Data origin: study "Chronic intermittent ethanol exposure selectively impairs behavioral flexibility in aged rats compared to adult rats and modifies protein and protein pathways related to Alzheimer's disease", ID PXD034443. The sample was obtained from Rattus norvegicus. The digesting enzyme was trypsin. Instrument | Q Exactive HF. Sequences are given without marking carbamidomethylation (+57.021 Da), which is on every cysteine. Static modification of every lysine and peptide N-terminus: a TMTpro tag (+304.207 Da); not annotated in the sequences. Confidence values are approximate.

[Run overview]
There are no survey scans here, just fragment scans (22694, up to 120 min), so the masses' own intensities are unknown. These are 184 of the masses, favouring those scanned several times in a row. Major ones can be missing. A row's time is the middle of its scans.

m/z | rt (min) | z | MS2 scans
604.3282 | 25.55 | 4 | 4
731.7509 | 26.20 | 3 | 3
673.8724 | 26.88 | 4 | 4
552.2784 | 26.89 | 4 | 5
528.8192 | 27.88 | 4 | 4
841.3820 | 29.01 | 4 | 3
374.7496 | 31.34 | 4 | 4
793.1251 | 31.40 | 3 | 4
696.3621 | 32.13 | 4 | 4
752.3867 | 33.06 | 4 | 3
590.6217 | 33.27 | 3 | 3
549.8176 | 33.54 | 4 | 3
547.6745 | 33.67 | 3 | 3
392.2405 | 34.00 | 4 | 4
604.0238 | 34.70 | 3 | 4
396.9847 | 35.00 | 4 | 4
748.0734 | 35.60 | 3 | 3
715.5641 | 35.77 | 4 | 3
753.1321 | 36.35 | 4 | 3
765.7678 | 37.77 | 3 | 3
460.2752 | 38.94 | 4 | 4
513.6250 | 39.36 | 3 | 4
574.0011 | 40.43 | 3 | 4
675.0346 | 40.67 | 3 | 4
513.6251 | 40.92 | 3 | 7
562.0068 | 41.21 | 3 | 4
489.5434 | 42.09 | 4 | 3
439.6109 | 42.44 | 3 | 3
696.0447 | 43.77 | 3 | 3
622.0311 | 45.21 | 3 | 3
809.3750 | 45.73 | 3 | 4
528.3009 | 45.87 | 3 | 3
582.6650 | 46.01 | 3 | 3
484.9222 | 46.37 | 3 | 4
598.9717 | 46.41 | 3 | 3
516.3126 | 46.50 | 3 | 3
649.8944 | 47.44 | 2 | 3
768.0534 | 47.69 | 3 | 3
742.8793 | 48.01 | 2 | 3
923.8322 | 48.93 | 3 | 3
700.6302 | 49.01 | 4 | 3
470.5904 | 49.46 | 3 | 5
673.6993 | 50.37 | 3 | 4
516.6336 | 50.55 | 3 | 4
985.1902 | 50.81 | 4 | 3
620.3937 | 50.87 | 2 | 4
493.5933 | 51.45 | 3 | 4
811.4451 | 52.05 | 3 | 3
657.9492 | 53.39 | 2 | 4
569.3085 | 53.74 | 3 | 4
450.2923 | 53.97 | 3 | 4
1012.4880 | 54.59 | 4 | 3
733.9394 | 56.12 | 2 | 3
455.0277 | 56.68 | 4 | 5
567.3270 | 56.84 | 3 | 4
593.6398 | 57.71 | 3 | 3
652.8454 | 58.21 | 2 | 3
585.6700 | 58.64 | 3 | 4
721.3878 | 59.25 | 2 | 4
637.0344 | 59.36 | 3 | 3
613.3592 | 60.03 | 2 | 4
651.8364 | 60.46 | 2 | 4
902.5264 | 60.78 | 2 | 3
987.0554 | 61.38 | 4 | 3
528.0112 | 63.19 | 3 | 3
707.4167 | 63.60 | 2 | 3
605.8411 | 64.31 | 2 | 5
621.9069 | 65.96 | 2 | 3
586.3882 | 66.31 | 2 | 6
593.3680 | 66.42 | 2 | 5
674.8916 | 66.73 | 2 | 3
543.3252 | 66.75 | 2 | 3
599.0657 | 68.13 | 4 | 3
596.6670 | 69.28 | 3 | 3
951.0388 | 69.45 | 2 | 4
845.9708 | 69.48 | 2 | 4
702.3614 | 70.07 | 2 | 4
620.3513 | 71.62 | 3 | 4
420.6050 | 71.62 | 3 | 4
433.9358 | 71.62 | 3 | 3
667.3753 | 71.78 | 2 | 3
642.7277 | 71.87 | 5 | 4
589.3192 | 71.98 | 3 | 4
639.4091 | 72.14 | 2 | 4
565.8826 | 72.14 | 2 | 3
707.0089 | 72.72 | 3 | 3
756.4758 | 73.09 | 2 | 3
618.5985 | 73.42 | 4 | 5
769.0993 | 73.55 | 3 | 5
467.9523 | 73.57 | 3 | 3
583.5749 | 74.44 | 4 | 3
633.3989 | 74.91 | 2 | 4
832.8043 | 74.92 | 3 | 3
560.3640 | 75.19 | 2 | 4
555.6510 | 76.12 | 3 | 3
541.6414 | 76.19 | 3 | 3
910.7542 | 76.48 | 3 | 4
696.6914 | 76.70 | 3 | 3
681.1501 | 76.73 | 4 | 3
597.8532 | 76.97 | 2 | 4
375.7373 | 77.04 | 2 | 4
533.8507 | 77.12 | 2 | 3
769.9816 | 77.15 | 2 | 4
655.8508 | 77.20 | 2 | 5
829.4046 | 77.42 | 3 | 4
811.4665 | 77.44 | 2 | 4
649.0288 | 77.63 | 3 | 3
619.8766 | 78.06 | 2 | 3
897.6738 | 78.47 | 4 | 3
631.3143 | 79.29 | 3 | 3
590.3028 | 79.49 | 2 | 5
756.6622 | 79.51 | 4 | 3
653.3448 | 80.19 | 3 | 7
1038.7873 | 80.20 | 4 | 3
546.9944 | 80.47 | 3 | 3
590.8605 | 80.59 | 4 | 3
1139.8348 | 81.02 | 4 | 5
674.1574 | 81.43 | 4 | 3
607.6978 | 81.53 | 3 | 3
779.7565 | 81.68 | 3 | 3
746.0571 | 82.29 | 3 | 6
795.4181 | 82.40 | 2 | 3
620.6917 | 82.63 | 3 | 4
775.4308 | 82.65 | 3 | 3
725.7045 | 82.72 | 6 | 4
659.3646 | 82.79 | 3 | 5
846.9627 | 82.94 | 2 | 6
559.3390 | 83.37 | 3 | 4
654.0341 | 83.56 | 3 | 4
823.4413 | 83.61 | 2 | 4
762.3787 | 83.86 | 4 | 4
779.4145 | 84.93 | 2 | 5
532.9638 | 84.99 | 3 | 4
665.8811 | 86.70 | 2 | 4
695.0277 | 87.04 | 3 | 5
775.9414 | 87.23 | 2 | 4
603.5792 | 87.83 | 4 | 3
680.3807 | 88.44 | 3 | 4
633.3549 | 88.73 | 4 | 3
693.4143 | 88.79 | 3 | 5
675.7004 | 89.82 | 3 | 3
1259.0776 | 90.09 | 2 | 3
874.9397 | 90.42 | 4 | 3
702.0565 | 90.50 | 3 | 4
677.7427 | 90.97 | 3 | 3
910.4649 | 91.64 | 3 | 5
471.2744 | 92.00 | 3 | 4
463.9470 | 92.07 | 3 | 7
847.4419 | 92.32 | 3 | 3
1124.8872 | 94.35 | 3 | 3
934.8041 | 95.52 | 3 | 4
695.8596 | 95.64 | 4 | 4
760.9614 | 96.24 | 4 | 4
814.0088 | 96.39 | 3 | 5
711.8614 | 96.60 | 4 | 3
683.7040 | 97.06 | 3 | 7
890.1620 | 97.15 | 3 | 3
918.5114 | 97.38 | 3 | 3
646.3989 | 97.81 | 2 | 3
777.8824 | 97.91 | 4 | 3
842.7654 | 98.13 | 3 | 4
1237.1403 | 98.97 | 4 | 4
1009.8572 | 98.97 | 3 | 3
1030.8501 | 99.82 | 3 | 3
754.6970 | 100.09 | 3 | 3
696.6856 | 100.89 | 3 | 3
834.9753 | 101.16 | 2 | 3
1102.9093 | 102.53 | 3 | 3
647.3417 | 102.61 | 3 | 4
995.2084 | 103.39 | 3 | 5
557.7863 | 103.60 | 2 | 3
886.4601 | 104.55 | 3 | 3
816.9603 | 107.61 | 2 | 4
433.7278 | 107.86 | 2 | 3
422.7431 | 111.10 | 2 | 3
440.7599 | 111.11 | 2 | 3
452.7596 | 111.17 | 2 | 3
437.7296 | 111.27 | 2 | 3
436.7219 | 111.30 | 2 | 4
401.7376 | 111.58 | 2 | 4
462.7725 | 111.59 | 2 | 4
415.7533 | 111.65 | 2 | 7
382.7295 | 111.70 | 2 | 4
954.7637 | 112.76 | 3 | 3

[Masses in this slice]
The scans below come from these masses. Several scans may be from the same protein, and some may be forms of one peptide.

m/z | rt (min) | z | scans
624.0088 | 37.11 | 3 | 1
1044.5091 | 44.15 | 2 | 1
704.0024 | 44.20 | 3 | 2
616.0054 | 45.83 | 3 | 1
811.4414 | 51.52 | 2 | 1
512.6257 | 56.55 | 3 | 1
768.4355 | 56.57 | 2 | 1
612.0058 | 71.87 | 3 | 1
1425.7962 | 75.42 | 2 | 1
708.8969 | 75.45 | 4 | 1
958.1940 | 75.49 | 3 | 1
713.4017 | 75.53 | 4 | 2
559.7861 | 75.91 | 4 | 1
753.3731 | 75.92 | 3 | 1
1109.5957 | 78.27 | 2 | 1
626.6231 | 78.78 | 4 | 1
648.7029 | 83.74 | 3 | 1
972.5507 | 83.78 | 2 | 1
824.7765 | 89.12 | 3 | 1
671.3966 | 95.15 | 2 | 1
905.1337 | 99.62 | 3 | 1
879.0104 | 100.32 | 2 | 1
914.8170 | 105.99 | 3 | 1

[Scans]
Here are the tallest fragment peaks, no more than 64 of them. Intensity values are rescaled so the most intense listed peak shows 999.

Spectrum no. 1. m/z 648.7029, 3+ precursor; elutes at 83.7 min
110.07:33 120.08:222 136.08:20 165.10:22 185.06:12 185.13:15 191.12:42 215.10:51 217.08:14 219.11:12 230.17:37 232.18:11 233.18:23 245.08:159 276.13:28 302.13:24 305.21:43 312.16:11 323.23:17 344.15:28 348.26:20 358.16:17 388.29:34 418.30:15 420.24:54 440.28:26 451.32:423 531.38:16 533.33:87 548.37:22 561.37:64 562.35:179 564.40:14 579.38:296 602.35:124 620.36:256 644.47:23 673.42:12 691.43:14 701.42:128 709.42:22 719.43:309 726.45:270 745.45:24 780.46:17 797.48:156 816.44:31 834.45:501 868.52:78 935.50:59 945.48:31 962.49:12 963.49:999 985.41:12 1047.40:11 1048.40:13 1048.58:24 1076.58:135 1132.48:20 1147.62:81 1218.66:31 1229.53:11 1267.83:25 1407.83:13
Assigned peaks: y(1) at 451.32, y(2) at 579.38, y(3) at 726.45, y(4) at 797.48, y(5) at 868.52, b(1) at 420.24, b(2) at 533.33, b(3) at 620.36, b(4) at 719.43, b(5) at 834.45, b(6) at 963.49, b(7) at 1076.58, b(8) at 1147.62, b(9) at 1218.66, y(2)-H2O at 561.37, y(2)-NH3 at 562.35, y(3)-NH3 at 709.42, y(4)-NH3 at 780.46, b(3)-H2O at 602.35, b(4)-H2O at 701.42, b(5)-H2O at 816.44, b(6)-H2O at 945.48, a(4) at 691.43, a(6) at 935.50, a(7) at 1048.58, int(LA) at 185.13, int(AF-CO) at 191.12, int(VD) at 215.10, int(DE-CO) at 217.08, int(AF) at 219.11, int(DE) at 245.08, int(FQ) at 276.13, int(SVD) at 302.13, int(VDE) at 344.15, int(DEL) at 358.16, imm F at 120.08, tag ion at 305.21
Top candidate: DLSVDELAAFQK (0.99)
From: Large ribosomal subunit protein uL11m (Mrpl11, Q5XIE3)

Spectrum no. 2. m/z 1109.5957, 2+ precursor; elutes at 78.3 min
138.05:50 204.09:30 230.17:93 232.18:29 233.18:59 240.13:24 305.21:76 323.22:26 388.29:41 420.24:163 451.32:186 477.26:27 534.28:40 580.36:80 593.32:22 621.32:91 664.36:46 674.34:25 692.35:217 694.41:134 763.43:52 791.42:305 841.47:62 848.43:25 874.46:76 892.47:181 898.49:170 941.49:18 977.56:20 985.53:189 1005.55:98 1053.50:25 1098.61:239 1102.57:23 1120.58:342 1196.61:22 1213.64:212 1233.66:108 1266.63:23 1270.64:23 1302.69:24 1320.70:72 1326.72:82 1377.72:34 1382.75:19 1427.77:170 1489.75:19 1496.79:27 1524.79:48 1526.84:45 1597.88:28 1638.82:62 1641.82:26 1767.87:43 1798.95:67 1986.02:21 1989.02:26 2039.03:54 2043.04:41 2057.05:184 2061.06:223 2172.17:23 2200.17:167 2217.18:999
Assigned peaks: y(1) at 451.32, y(2) at 580.36, y(3) at 694.41, y(4) at 841.47, y(5) at 898.49, y(6) at 985.53, y(7) at 1098.61, y(8) at 1213.64, y(9) at 1326.72, y(10) at 1427.77, y(11) at 1526.84, y(12) at 1597.88, y(15) at 1798.95, b(1) at 420.24, b(2) at 477.26, b(3) at 534.28, b(4) at 621.32, b(5) at 692.35, b(6) at 791.42, b(7) at 892.47, b(8) at 1005.55, b(9) at 1120.58, b(10) at 1233.66, b(11) at 1320.70, b(12) at 1377.72, b(13) at 1524.79, b(14) at 1638.82, b(15) at 1767.87, y(8)-NH3 at 1196.61, b(5)-H2O at 674.34, b(7)-H2O at 874.46, b(9)-H2O at 1102.57, b(11)-H2O at 1302.69, a(4) at 593.32, a(5) at 664.36, a(6) at 763.43, a(8) at 977.56, a(13) at 1496.79, tag ion at 305.21
Top candidate: DGGSAVTIDLSGFNEK (0.99)
From: Plastin 1 (Pls1, A0A0G2QC04)

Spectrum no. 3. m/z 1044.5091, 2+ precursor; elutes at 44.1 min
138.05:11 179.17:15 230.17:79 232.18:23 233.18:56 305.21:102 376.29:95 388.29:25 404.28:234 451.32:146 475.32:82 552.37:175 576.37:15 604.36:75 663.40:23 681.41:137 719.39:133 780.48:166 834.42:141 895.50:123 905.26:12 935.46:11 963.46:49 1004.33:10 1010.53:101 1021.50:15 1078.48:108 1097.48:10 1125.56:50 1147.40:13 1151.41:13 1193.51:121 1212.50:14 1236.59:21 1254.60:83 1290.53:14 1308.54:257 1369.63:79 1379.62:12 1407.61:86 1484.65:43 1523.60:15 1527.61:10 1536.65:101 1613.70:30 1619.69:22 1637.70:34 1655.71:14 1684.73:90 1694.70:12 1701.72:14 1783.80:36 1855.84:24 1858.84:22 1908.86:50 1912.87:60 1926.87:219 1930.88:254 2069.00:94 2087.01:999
Assigned peaks: y(1) at 451.32, y(2) at 552.37, y(3) at 681.41, y(4) at 780.48, y(5) at 895.50, y(6) at 1010.53, y(7) at 1125.56, y(8) at 1254.60, y(9) at 1369.63, y(10) at 1484.65, y(11) at 1613.70, y(12) at 1684.73, b(1) at 404.28, b(2) at 475.32, b(3) at 604.36, b(4) at 719.39, b(5) at 834.42, b(6) at 963.46, b(7) at 1078.48, b(8) at 1193.51, b(9) at 1308.54, b(10) at 1407.61, b(11) at 1536.65, b(12) at 1637.70, y(3)-H2O at 663.40, y(8)-H2O at 1236.59, b(9)-H2O at 1290.53, b(12)-H2O at 1619.69, a(1) at 376.29, a(3) at 576.37, a(6) at 935.46, tag ion at 305.21
Top candidate: VAEDDEDDDVETK (0.99)
From: Prothymosin alpha (Ptma, P06302)

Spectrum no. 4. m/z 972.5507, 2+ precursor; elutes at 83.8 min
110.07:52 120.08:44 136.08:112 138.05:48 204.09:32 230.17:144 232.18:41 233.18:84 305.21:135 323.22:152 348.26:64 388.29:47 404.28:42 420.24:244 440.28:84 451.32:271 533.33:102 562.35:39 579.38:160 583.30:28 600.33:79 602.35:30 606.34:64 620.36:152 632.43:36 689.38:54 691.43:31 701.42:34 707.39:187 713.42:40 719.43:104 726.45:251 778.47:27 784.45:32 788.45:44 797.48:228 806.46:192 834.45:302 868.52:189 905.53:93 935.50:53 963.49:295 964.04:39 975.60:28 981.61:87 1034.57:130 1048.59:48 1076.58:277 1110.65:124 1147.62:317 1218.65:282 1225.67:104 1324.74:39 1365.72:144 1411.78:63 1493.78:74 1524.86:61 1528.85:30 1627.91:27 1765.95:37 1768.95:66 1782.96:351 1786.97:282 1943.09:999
The same neutral mass as scan 1, in a different charge state and at about the same time. Shared peaks include scan 1's b(7), b(8), b(9), y(1), y(2), y(3), y(4) and y(5).
Assigned peaks: y(1) at 451.32, y(2) at 579.38, y(3) at 726.45, y(4) at 797.48, y(5) at 868.52, y(6) at 981.61, y(7) at 1110.65, y(8) at 1225.67, y(9) at 1324.74, y(10) at 1411.78, y(11) at 1524.86, b(1) at 420.24, b(2) at 533.33, b(3) at 620.36, b(4) at 719.43, b(5) at 834.45, b(6) at 963.49, b(7) at 1076.58, b(8) at 1147.62, b(9) at 1218.65, b(10) at 1365.72, b(11) at 1493.78, y(2)-NH3 at 562.35, b(3)-H2O at 602.35, b(4)-H2O at 701.42, a(4) at 691.43, a(5) at 806.46, a(6) at 935.50, a(7) at 1048.59, precursor-NH3++ at 964.04, imm F at 120.08, tag ion at 305.21
Top candidate: DLSVDELAAFQK (0.99)
From: Large ribosomal subunit protein uL11m (Mrpl11, Q5XIE3)

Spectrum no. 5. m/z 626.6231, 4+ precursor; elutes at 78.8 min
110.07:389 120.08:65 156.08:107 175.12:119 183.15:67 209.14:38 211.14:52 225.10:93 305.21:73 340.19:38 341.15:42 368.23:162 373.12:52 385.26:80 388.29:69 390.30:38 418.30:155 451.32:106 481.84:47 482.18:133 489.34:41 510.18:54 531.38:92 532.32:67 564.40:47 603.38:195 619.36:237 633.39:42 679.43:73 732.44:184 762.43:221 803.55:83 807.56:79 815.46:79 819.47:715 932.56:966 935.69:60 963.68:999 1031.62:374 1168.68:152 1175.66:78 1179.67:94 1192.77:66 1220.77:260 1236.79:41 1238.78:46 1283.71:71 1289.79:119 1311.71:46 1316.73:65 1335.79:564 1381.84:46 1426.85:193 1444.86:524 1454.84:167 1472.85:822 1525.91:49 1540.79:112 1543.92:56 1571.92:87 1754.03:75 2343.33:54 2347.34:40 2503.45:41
Assigned peaks: y(1) at 175.12, y(3) at 385.26, y(4) at 532.32, y(5) at 619.36, y(6) at 732.44, y(7) at 819.47, y(8) at 932.56, y(9) at 1031.62, y(10) at 1168.68, y(11) at 1283.71, y(13) at 1540.79, b(1) at 418.30, b(2) at 531.38, b(3) at 963.68, b(5) at 1220.77, b(6) at 1335.79, b(7) at 1472.85, b(8) at 1571.92, y(3)-NH3 at 368.23, b(7)-H2O at 1454.84, b(10)-H2O at 1754.03, a(1) at 390.30, a(3) at 935.69, a(5) at 1192.77, a(7) at 1444.86, a(8) at 1543.92, precursor at 2503.45, int(PI-CO) at 183.15, int(PI) at 211.14, int(PCN(deam)) at 373.12, int(PCN(deam)H) at 510.18, imm H at 110.07, imm F at 120.08, tag ion at 305.21
Top candidate: IIKPCN(deam)HVLSLSFPIR (0.99)
From: Glutamate dehydrogenase 1, mitochondrial (Glud1, P10860)

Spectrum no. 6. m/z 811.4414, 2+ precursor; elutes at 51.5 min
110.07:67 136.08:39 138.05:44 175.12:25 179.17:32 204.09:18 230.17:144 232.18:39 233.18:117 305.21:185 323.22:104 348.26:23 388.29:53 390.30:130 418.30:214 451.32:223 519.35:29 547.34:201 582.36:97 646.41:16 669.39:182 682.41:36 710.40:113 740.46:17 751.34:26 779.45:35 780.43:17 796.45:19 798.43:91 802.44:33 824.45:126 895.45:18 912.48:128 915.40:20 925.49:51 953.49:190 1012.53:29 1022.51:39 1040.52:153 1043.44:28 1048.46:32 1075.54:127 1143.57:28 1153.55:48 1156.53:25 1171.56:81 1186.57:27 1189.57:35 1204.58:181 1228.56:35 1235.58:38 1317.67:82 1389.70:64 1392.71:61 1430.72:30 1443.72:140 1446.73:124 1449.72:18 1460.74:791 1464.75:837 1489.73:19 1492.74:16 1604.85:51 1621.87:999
Assigned peaks: y(1) at 451.32, y(2) at 582.36, y(3) at 669.39, y(4) at 798.43, y(5) at 912.48, y(6) at 1075.54, y(7) at 1204.58, b(1) at 418.30, b(2) at 547.34, b(3) at 710.40, b(4) at 824.45, b(5) at 953.49, b(6) at 1040.52, b(7) at 1171.56, y(4)-H2O at 780.43, y(5)-NH3 at 895.45, y(7)-H2O at 1186.57, b(6)-H2O at 1022.51, b(7)-H2O at 1153.55, a(1) at 390.30, a(2) at 519.35, a(3) at 682.41, a(4) at 796.45, a(5) at 925.49, a(6) at 1012.53, a(7) at 1143.57, precursor-H2O++ at 802.44, precursor at 1621.87, imm Y at 136.08, tag ion at 305.21
Top candidate: IEYNESMK (0.99)
From: SWI/SNF-related matrix-associated actin-dependent regulator of chromatin subfamily E member 1 (Smarce1, Q56A18)

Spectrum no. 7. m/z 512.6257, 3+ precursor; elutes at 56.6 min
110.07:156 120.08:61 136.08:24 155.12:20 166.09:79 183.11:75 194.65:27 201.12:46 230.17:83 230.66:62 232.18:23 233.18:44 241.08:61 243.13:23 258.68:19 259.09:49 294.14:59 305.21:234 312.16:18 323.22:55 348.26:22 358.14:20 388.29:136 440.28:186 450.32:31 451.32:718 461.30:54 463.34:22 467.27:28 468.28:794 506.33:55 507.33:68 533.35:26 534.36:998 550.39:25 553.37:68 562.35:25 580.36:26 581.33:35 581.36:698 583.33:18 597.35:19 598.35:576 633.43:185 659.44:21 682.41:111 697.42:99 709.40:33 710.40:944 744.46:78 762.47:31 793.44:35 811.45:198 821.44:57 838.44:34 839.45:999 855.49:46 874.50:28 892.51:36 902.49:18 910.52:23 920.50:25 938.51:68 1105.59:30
Assigned peaks: y(1) at 451.32, y(2) at 598.35, y(3) at 697.42, b(1) at 468.28, b(2) at 581.36, b(3) at 710.40, b(4) at 839.45, b(5) at 938.51, y(2)-CH4SO at 534.36, y(2)-NH3 at 581.33, y(3)-CH4SO at 633.43, y(4)-CH4SO at 762.47, b(4)-H2O at 821.44, b(5)-H2O at 920.50, a(1) at 440.28, a(2) at 553.37, a(3) at 682.41, a(4) at 811.45, a(5) at 910.52, int(EE-H2O) at 241.08, int(LE) at 243.13, int(EE) at 259.09, imm Y at 136.08, tag ion at 305.21
Top candidate: YLEEVM(ox)K (0.99)
From: Phosphoacetylglucosamine mutase (Pgm3, A6I1U8)

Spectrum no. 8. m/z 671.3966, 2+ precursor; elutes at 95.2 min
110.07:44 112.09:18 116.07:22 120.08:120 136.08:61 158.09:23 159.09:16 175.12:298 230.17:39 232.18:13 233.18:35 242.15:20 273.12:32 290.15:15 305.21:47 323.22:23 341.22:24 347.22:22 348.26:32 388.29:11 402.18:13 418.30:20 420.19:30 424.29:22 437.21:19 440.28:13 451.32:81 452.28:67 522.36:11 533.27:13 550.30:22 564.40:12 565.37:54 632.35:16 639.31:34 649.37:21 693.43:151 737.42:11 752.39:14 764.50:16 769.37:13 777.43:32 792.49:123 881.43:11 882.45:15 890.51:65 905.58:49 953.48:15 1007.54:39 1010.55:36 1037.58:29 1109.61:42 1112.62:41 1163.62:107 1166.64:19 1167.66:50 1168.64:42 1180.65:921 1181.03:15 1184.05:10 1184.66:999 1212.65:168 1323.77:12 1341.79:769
Assigned peaks: y(1) at 175.12, y(2) at 290.15, y(3) at 437.21, y(4) at 550.30, y(5) at 649.37, y(6) at 777.43, y(7) at 890.51, b(1) at 452.28, b(2) at 565.37, b(3) at 693.43, b(4) at 792.49, b(5) at 905.58, b(7) at 1167.66, y(1)-NH3 at 158.09, y(2)-NH3 at 273.12, y(3)-NH3 at 420.19, y(4)-NH3 at 533.27, a(1) at 424.29, a(4) at 764.50, precursor at 1341.79, int(LQV) at 341.22, imm R-NH3 at 112.09, imm F at 120.08, tag ion at 305.21
Top candidate: FLQVLFDR (0.99)
From: a variant or close relative of FHF complex subunit HOOK interacting protein 2A (Fhip2a, D4A3I5)

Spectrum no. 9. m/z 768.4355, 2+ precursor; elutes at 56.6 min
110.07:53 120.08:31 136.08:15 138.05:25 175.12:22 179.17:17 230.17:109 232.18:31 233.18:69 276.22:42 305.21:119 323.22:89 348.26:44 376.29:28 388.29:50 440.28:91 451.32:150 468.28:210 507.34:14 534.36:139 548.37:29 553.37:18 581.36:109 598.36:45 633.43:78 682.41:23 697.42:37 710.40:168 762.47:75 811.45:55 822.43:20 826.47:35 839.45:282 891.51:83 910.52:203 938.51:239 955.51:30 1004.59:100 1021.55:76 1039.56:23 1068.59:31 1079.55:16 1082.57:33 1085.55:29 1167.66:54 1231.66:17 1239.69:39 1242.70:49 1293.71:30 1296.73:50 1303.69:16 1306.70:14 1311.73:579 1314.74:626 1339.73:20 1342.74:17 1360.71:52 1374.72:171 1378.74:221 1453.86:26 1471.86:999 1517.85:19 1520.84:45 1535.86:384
The same neutral mass as scan 7, at another charge and at about the same time. Recurring here: that scan's b(1), b(2), b(3), b(4), b(5), y(1), y(2) and y(3).
Assigned peaks: y(1) at 451.32, y(2) at 598.36, y(3) at 697.42, y(4) at 826.47, y(5) at 955.51, y(6) at 1068.59, b(1) at 468.28, b(2) at 581.36, b(3) at 710.40, b(4) at 839.45, b(5) at 938.51, b(6) at 1085.55, y(2)-CH4SO at 534.36, y(3)-CH4SO at 633.43, y(4)-CH4SO at 762.47, y(5)-CH4SO at 891.51, y(6)-CH4SO at 1004.59, b(6)-CH4SO at 1021.55, a(1) at 440.28, a(2) at 553.37, a(3) at 682.41, a(4) at 811.45, a(5) at 910.52, precursor at 1535.86, imm Y at 136.08, tag ion at 305.21
Top candidate: YLEEVM(ox)K (0.99)
From: Phosphoacetylglucosamine mutase (Pgm3, A6I1U8)

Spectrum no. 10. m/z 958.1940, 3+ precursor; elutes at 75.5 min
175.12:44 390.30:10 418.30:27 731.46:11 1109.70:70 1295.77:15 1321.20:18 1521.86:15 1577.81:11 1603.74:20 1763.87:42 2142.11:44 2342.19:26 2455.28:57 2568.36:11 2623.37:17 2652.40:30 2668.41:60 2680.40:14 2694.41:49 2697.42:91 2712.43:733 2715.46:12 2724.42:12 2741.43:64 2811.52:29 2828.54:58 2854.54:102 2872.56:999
Assigned peaks: y(1) at 175.12, y(6) at 1109.70, y(8) at 1295.77, y(17) at 2142.11, y(19) at 2342.19, y(20) at 2455.28, b(1) at 418.30, b(4) at 731.46, b(13) at 1577.81, b(15) at 1763.87, a(1) at 390.30, precursor at 2872.56
Top candidate: IIAEGANGPTTPEADKIFLER with a sodium ion in place of a proton (+21.982 Da); the site is not settled (0.40)
From: Glutamate dehydrogenase 1, mitochondrial (Glud1, P10860), if the peptide is right

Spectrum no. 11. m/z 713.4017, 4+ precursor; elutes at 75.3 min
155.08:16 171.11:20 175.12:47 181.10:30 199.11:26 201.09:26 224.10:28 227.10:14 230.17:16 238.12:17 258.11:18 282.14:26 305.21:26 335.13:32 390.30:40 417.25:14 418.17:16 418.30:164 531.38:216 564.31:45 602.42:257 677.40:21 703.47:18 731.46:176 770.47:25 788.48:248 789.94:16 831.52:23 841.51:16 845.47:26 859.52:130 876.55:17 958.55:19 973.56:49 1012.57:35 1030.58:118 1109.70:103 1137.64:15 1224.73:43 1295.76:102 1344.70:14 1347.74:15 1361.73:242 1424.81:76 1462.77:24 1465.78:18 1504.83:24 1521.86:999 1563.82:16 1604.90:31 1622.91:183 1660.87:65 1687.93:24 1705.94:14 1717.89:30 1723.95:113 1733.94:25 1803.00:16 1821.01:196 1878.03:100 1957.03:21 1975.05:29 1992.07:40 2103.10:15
Assigned peaks: y(1) at 175.12, y(3) at 417.25, y(4) at 564.31, y(5) at 677.40, y(6) at 1109.70, y(7) at 1224.73, y(8) at 1295.76, y(9) at 1424.81, y(10) at 1521.86, y(11) at 1622.91, y(12) at 1723.95, y(13) at 1821.01, y(14) at 1878.03, y(15) at 1992.07, b(1) at 418.30, b(2) at 531.38, b(3) at 602.42, b(4) at 731.46, b(5) at 788.48, b(6) at 859.52, b(7) at 973.56, b(8) at 1030.58, y(10)-NH3 at 1504.83, y(11)-H2O at 1604.90, y(12)-H2O at 1705.94, y(13)-H2O at 1803.00, y(15)-NH3 at 1975.05, y(17)-NH3 at 2103.10, b(5)-H2O at 770.47, b(6)-H2O at 841.51, b(8)-H2O at 1012.57, a(1) at 390.30, a(4) at 703.47, a(6) at 831.52, int(GP) at 155.08, int(PT-CO) at 171.11, int(PT-H2O) at 181.10, int(PT) at 199.11, int(AE) at 201.09, int(PE) at 227.10, int(AEG) at 258.11, int(PEADK) at 845.47, int(PEADKI) at 958.55, tag ion at 305.21
Top candidate: IIAEGANGPTTPEADKIFLER (0.99)
From: Glutamate dehydrogenase 1, mitochondrial (Glud1, P10860)

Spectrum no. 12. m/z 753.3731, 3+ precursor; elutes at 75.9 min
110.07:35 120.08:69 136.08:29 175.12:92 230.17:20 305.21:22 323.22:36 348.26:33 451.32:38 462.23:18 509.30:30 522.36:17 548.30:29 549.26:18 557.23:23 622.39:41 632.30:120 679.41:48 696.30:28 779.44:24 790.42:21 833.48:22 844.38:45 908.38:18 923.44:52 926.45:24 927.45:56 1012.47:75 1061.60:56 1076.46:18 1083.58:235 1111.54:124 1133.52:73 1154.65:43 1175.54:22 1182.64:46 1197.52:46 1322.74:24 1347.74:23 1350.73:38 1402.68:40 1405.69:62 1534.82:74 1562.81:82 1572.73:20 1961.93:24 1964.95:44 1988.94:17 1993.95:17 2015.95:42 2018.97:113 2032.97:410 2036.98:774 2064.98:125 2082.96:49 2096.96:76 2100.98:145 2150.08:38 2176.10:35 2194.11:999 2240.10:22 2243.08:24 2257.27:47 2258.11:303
Assigned peaks: y(1) at 175.12, y(4) at 462.23, y(5) at 549.26, y(6) at 696.30, y(8) at 908.38, y(10) at 1076.46, y(11) at 1175.54, b(2) at 509.30, b(3) at 622.39, b(4) at 679.41, b(6) at 833.48, b(8) at 1083.58, b(9) at 1182.64, b(11) at 1350.73, b(13) at 1562.81, y(6)-CH4SO at 632.30, y(8)-CH4SO at 844.38, y(10)-CH4SO at 1012.47, y(11)-CH4SO at 1111.54, y(16)-CH4SO at 1572.73, a(9) at 1154.65, a(11) at 1322.74, a(13) at 1534.82, precursor at 2258.11, imm F at 120.08, tag ion at 305.21
Top candidate: GFIGPGIDVPAPDM(ox)STGER with a sodium ion in place of a proton (+21.982 Da) (unlocalised) (0.90)
From: Glutamate dehydrogenase 1, mitochondrial (Glud1, P10860)

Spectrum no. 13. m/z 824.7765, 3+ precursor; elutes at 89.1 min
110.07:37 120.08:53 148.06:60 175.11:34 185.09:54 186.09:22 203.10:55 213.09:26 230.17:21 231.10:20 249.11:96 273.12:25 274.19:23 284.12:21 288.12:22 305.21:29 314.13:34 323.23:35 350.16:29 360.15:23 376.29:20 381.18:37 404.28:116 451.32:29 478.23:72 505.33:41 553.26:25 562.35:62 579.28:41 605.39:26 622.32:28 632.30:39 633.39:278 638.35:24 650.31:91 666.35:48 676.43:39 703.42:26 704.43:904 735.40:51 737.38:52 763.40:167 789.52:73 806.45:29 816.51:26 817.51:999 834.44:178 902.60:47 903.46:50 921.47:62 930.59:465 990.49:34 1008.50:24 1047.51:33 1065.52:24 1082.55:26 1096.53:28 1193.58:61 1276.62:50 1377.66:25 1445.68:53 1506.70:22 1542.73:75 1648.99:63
Assigned peaks: y(1) at 148.06, y(2) at 249.11, y(3) at 350.16, y(15) at 1445.68, y(16) at 1542.73, b(1) at 404.28, b(2) at 505.33, b(3) at 562.35, b(4) at 633.39, b(5) at 704.43, b(6) at 817.51, b(7) at 930.59, y(2)-H2O at 231.10, a(1) at 376.29, a(4) at 605.39, a(5) at 676.43, a(6) at 789.52, a(7) at 902.60, int(TT-CO) at 175.11, int(TT-H2O) at 185.09, int(GQ) at 186.09, int(TT) at 203.10, int(SGQ) at 273.12, int(PGE) at 284.12, int(GET) at 288.12, int(SSGQ) at 360.15, int(PPGE) at 381.18, int(PPPGE) at 478.23, int(PPGETA) at 553.26, int(PPPGET) at 579.28, tag ion at 305.21
Top candidate: VTGAALIPPPGETALASSGQTTE (0.99)
From: NADH dehydrogenase [ubiquinone] 1 alpha subcomplex assembly factor 3 (Ndufaf3, O08776)

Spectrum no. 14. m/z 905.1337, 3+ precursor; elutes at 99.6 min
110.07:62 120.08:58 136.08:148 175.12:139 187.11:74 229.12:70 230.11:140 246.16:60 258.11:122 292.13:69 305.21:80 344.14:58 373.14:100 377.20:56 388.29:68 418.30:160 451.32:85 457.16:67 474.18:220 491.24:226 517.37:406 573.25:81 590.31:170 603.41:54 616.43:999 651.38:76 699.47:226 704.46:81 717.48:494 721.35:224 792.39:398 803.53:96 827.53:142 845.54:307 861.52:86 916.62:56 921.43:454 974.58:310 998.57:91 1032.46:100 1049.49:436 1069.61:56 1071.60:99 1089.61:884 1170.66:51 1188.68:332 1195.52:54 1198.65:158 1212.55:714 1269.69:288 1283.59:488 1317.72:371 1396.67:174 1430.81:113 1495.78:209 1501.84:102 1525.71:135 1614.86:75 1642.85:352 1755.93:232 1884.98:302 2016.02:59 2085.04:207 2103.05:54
Assigned peaks: y(1) at 175.12, y(2) at 246.16, y(3) at 377.20, y(4) at 491.24, y(5) at 590.31, y(6) at 721.35, y(7) at 792.39, y(8) at 921.43, y(9) at 1049.49, y(10) at 1212.55, y(11) at 1283.59, y(12) at 1396.67, y(13) at 1525.71, b(1) at 418.30, b(2) at 517.37, b(3) at 616.43, b(4) at 717.48, b(5) at 845.54, b(6) at 974.58, b(7) at 1089.61, b(8) at 1188.68, b(9) at 1317.72, b(10) at 1430.81, b(11) at 1501.84, y(9)-NH3 at 1032.46, y(10)-NH3 at 1195.52, b(4)-H2O at 699.47, b(5)-H2O at 827.53, b(7)-H2O at 1071.60, b(8)-H2O at 1170.66, int(VE) at 229.12, int(TQ) at 230.11, int(QE) at 258.11, int(YQ) at 292.13, int(EDV) at 344.14, int(QED) at 373.14, int(TQED) at 474.18, imm Y at 136.08, tag ion at 305.21
Top candidate: LVVTQEDVELAYQEAMVNMAR (0.99)
From: Selenide, water dikinase 1 (Sephs1, A6JLZ9)

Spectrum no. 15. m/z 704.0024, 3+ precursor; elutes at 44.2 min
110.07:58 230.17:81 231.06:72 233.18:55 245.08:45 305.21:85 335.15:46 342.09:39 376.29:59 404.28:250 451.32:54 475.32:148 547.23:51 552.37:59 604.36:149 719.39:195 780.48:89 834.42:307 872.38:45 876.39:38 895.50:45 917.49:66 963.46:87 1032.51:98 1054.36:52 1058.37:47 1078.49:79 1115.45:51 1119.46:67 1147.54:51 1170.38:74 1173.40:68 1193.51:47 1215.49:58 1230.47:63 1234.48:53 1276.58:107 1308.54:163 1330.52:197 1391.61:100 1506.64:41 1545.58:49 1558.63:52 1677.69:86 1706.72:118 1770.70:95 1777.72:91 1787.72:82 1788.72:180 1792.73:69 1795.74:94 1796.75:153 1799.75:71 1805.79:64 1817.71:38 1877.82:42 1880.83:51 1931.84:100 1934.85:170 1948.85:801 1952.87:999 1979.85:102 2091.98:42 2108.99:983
Against scan 3, this peptide measures about 21.98 Da heavier. Recurring here: scan 3's b(4), b(5), b(6), b(7), b(8), y(1), y(2) and y(4). Moved by the same mass: scan 3's b(9) to 1330.52, b(11) to 1558.63, y(5) to 917.49, y(6) to 1032.51, y(7) to 1147.54.
Assigned peaks: y(1) at 451.32, y(2) at 552.37, y(4) at 780.48, y(5) at 917.49, y(6) at 1032.51, y(7) at 1147.54, y(8) at 1276.58, y(9) at 1391.61, y(10) at 1506.64, y(12) at 1706.72, b(1) at 404.28, b(2) at 475.32, b(3) at 604.36, b(4) at 719.39, b(5) at 834.42, b(6) at 963.46, b(7) at 1078.49, b(8) at 1193.51, b(9) at 1330.52, b(11) at 1558.63, a(1) at 376.29, tag ion at 305.21
Top candidate: VAEDDEDDDVETK with a sodium ion in place of a proton (+21.982 Da); the site is not settled (0.90)
From: Prothymosin alpha (Ptma, P06302)

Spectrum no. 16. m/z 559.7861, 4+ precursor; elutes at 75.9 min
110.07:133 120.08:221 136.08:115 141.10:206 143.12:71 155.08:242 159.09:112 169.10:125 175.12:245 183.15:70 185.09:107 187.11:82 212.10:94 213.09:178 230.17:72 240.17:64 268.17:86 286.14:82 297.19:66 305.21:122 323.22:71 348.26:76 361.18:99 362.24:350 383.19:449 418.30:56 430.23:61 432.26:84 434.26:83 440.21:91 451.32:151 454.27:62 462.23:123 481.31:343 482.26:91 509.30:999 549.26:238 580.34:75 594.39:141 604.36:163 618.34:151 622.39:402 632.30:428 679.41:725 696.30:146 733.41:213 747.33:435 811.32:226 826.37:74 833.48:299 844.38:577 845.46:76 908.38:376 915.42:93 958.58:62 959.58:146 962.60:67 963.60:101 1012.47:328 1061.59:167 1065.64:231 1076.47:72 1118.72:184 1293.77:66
Relative to scan 12, the neutral mass is about 21.98 Da lighter. Recurring here: scan 12's b(4), b(6), y(1), y(4), y(5), y(6), y(8) and y(10). Moved by the same mass: that scan's b(8) to 1061.59.
Assigned peaks: y(1) at 175.12, y(3) at 361.18, y(4) at 462.23, y(5) at 549.26, y(6) at 696.30, y(7) at 811.32, y(8) at 908.38, y(10) at 1076.47, b(1) at 362.24, b(2) at 509.30, b(3) at 622.39, b(4) at 679.41, b(6) at 833.48, b(8) at 1061.59, y(6)-CH4SO at 632.30, y(7)-CH4SO at 747.33, y(8)-CH4SO at 844.38, y(9)-CH4SO at 915.42, y(10)-CH4SO at 1012.47, a(2) at 481.31, a(3) at 594.39, int(PA-CO) at 141.10, int(GP) at 155.08, int(PA) at 169.10, int(PD-CO) at 185.09, int(GPG) at 212.10, int(PD) at 213.09, int(IGP) at 268.17, int(GID) at 286.14, int(PGID) at 383.19, int(PGIDV) at 482.26, imm F at 120.08, tag ion at 305.21
Top candidate: GFIGPGIDVPAPDM(ox)STGER (0.99)
From: Glutamate dehydrogenase 1, mitochondrial (Glud1, P10860)

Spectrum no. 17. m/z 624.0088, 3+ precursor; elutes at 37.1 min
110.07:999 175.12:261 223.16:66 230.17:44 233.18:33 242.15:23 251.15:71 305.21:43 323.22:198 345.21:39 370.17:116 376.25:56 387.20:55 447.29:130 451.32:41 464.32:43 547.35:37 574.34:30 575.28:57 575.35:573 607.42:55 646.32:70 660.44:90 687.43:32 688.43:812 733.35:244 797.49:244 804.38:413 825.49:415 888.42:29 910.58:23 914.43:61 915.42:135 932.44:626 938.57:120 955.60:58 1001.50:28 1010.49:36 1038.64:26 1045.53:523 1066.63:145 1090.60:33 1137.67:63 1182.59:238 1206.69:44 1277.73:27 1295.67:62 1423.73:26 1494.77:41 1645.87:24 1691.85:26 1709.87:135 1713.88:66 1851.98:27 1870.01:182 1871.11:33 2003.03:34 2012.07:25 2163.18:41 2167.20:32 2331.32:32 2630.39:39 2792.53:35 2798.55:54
Assigned peaks: y(1) at 175.12, y(3) at 387.20, y(5) at 575.28, y(6) at 646.32, y(7) at 733.35, y(8) at 804.38, y(9) at 932.44, y(10) at 1045.53, y(11) at 1182.59, y(12) at 1295.67, y(13) at 1423.73, y(14) at 1494.77, b(1) at 376.25, b(2) at 447.29, b(3) at 575.35, b(4) at 688.43, b(5) at 825.49, b(6) at 938.57, b(7) at 1066.63, b(8) at 1137.67, y(3)-NH3 at 370.17, y(9)-H2O at 914.43, y(9)-NH3 at 915.42, b(9)-H2O at 1206.69, b(10)-H2O at 1277.73, a(3) at 547.35, a(4) at 660.44, a(5) at 797.49, a(6) at 910.58, a(7) at 1038.64, precursor at 1870.01, int(LH-CO) at 223.16, int(QL) at 242.15, int(LH) at 251.15, imm H at 110.07, tag ion at 305.21
Top candidate: AAQLHLQASASTPDR (0.99)
From: Rab11 family-interacting protein 5 (Rab11fip5, A0A0G2K1W1)

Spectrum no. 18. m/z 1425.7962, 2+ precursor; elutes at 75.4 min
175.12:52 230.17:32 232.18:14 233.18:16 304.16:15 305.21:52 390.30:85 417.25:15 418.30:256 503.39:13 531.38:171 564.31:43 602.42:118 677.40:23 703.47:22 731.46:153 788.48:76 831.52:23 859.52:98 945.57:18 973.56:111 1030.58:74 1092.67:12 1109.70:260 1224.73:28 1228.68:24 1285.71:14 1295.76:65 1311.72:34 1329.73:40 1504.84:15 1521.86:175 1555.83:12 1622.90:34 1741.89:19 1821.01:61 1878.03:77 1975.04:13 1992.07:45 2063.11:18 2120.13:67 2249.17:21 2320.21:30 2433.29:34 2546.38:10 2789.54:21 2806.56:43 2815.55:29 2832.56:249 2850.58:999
Same neutral mass as scan 11, in a different charge state and at about the same time. Recurring here: that scan's y(6), y(7), y(8), y(10), y(11), y(13), y(14) and y(15).
Assigned peaks: y(1) at 175.12, y(2) at 304.16, y(3) at 417.25, y(4) at 564.31, y(5) at 677.40, y(6) at 1109.70, y(7) at 1224.73, y(8) at 1295.76, y(10) at 1521.86, y(11) at 1622.90, y(13) at 1821.01, y(14) at 1878.03, y(15) at 1992.07, y(16) at 2063.11, y(17) at 2120.13, y(18) at 2249.17, y(19) at 2320.21, y(20) at 2433.29, b(1) at 418.30, b(2) at 531.38, b(3) at 602.42, b(4) at 731.46, b(5) at 788.48, b(6) at 859.52, b(7) at 973.56, b(8) at 1030.58, b(10) at 1228.68, b(11) at 1329.73, b(13) at 1555.83, b(15) at 1741.89, y(6)-NH3 at 1092.67, y(10)-NH3 at 1504.84, y(15)-NH3 at 1975.04, b(11)-H2O at 1311.72, a(1) at 390.30, a(2) at 503.39, a(4) at 703.47, a(6) at 831.52, a(7) at 945.57, precursor at 2850.58, tag ion at 305.21
Top candidate: IIAEGANGPTTPEADKIFLER (0.99)
From: Glutamate dehydrogenase 1, mitochondrial (Glud1, P10860)

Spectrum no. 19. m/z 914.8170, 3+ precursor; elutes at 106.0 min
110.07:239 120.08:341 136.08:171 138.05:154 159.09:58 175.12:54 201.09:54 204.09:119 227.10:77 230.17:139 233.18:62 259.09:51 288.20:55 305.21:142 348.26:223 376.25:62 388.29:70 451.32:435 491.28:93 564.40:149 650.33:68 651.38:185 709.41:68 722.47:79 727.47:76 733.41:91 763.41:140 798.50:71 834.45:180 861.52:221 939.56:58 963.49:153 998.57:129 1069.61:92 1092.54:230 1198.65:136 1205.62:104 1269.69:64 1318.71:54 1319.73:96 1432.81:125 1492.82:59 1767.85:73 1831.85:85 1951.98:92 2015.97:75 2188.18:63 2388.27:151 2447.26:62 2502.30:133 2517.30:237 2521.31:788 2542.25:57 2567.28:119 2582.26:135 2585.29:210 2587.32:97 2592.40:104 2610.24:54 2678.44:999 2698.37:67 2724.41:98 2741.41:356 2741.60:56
Assigned peaks: y(1) at 451.32, y(2) at 564.40, y(3) at 727.47, y(4) at 798.50, y(10) at 1492.82, b(1) at 376.25, b(2) at 491.28, b(4) at 733.41, b(13) at 1831.85, b(15) at 2015.97, y(16)-CH4SO at 2188.18, b(13)-CH4SO at 1767.85, b(15)-CH4SO at 1951.98, a(1) at 348.26, imm Y at 136.08, tag ion at 305.21
Top candidate: ADLEM(ox)QIESLTEELAYLK with a sodium ion in place of a proton (+21.982 Da) (unlocalised) (0.90)
From: Keratin, type I cytoskeletal 10 (KRT10, P13645, Homo sapiens) (or a close relative), a common contaminant

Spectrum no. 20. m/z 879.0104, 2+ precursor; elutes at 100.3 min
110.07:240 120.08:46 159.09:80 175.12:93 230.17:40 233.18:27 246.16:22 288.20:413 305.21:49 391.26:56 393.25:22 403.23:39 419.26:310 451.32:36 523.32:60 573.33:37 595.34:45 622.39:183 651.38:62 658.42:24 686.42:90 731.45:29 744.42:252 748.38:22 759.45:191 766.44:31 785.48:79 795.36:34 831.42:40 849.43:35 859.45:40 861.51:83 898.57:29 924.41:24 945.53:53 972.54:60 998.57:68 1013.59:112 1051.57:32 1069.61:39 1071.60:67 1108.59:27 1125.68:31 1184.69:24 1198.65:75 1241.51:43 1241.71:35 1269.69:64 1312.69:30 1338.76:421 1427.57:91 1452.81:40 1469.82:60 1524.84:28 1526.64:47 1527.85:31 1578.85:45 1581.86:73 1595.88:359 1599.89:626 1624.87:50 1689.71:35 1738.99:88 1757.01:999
Assigned peaks: y(1) at 175.12, y(2) at 288.20, y(3) at 403.23, y(6) at 744.42, y(7) at 859.45, y(8) at 972.54, y(9) at 1071.60, y(10) at 1184.69, y(11) at 1241.71, y(12) at 1338.76, b(1) at 419.26, b(3) at 573.33, b(4) at 686.42, b(5) at 785.48, b(6) at 898.57, b(7) at 1013.59, b(11) at 1469.82, a(1) at 391.26, a(4) at 658.42, precursor at 1757.01, int(PGLVLD) at 595.34, tag ion at 305.21
Top candidate: NPGLVLDIVEDLR (0.99)
From: Deoxyhypusine synthase (Dhps, Q6AY53)

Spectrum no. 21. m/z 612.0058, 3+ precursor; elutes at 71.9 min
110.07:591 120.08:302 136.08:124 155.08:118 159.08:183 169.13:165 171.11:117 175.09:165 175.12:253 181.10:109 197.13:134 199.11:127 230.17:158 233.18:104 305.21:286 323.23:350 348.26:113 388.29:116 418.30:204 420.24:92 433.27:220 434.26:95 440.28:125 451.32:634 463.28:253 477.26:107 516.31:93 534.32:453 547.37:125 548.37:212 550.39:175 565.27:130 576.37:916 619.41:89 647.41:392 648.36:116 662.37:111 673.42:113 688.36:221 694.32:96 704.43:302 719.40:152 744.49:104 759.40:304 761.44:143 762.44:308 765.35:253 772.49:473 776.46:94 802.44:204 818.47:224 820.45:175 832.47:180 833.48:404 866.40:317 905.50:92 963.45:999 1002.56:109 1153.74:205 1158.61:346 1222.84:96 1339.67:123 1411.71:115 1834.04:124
Assigned peaks: y(1) at 175.12, y(4) at 565.27, y(5) at 694.32, y(6) at 765.35, y(7) at 866.40, y(8) at 963.45, b(2) at 463.28, b(3) at 576.37, b(4) at 673.42, b(5) at 772.49, a(3) at 548.37, a(5) at 744.49, imm F at 120.08, tag ion at 305.21
Top candidate: GTIPVVPTAEFQDR (0.99)
From: Glutamate dehydrogenase 1, mitochondrial (Glud1, P10860)

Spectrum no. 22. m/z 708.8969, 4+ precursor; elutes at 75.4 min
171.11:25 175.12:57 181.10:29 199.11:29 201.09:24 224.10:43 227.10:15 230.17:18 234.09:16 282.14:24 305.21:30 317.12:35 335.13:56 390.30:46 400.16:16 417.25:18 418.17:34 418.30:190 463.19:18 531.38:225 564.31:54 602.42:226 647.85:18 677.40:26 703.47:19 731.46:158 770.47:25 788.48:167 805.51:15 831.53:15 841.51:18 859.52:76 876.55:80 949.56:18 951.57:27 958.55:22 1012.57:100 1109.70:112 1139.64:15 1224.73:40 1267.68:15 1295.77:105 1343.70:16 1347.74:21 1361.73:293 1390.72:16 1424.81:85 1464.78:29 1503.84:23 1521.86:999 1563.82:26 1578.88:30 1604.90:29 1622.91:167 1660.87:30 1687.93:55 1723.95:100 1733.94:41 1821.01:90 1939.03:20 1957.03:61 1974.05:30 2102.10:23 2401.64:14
Assigned peaks: none
Top candidate: none found

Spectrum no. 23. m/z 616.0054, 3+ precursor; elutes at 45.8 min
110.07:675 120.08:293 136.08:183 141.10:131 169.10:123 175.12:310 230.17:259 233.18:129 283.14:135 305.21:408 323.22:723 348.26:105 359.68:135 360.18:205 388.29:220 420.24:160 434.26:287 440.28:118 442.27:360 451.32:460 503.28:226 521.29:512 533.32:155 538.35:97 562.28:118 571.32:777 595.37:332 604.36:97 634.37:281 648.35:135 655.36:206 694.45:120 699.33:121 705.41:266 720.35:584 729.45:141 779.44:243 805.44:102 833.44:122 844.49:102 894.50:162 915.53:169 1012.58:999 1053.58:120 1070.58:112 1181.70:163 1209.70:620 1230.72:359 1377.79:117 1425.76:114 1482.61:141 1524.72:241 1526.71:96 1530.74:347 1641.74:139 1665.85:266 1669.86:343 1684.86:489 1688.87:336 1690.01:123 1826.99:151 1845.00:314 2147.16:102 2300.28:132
Assigned peaks: none
Top candidate: none found

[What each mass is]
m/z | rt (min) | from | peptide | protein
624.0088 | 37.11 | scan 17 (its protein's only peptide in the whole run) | AAQLHLQASASTPDR | Rab11fip5 (rests on one peptide)
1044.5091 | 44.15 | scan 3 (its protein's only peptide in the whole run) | VAEDDEDDDVETK | Ptma (rests on one peptide)
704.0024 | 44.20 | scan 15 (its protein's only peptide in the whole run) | VAEDDEDDDVETK plus a sodium ion in place of a proton (+21.982 Da), site not determined | Ptma (rests on one peptide)
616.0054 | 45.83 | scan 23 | unknown | -
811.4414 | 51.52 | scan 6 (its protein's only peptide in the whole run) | IEYNESMK | Smarce1 (rests on one peptide)
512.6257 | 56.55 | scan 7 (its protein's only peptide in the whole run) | YLEEVM(ox)K | Pgm3 (rests on one peptide)
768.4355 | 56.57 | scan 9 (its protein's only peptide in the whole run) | YLEEVM(ox)K | Pgm3 (rests on one peptide)
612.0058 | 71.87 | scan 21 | GTIPVVPTAEFQDR | Glud1
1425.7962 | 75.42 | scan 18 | IIAEGANGPTTPEADKIFLER | Glud1
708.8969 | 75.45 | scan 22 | unknown | -
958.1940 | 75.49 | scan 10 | IIAEGANGPTTPEADKIFLER + a sodium ion in place of a proton (+21.982 Da) (site open) (only a guess) | Glud1, if the peptide is right
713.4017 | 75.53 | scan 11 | IIAEGANGPTTPEADKIFLER | Glud1
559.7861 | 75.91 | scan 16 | GFIGPGIDVPAPDM(ox)STGER | Glud1
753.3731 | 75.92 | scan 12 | GFIGPGIDVPAPDM(ox)STGER + a sodium ion in place of a proton (+21.982 Da) (site open) | Glud1
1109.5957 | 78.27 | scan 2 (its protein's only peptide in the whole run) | DGGSAVTIDLSGFNEK | Pls1 (rests on one peptide)
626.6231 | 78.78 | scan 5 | IIKPCN(deam)HVLSLSFPIR | Glud1
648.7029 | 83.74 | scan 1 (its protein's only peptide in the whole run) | DLSVDELAAFQK | Mrpl11 (rests on one peptide)
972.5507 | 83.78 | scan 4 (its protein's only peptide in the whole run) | DLSVDELAAFQK | Mrpl11 (rests on one peptide)
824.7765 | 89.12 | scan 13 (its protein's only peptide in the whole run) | VTGAALIPPPGETALASSGQTTE | Ndufaf3 (rests on one peptide)
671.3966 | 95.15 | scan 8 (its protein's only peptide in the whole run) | FLQVLFDR | a variant or close relative of Fhip2a (rests on one peptide)
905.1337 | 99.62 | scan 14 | LVVTQEDVELAYQEAMVNMAR | Sephs1
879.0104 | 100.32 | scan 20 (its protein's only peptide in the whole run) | NPGLVLDIVEDLR | Dhps (rests on one peptide)
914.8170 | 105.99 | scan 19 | ADLEM(ox)QIESLTEELAYLK, carrying a sodium ion in place of a proton (+21.982 Da) at an undetermined site | KRT10 of Homo sapiens (or a close relative), a contaminant

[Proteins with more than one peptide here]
- Scans 5, 11, 12, 16, 18 and 21: 4 peptides of Glutamate dehydrogenase 1, mitochondrial (Glud1, P10860). These scans cover residues 108-123, 213-231, 400-420 and 483-496 of its 558 residues. Scan 10 may belong here too.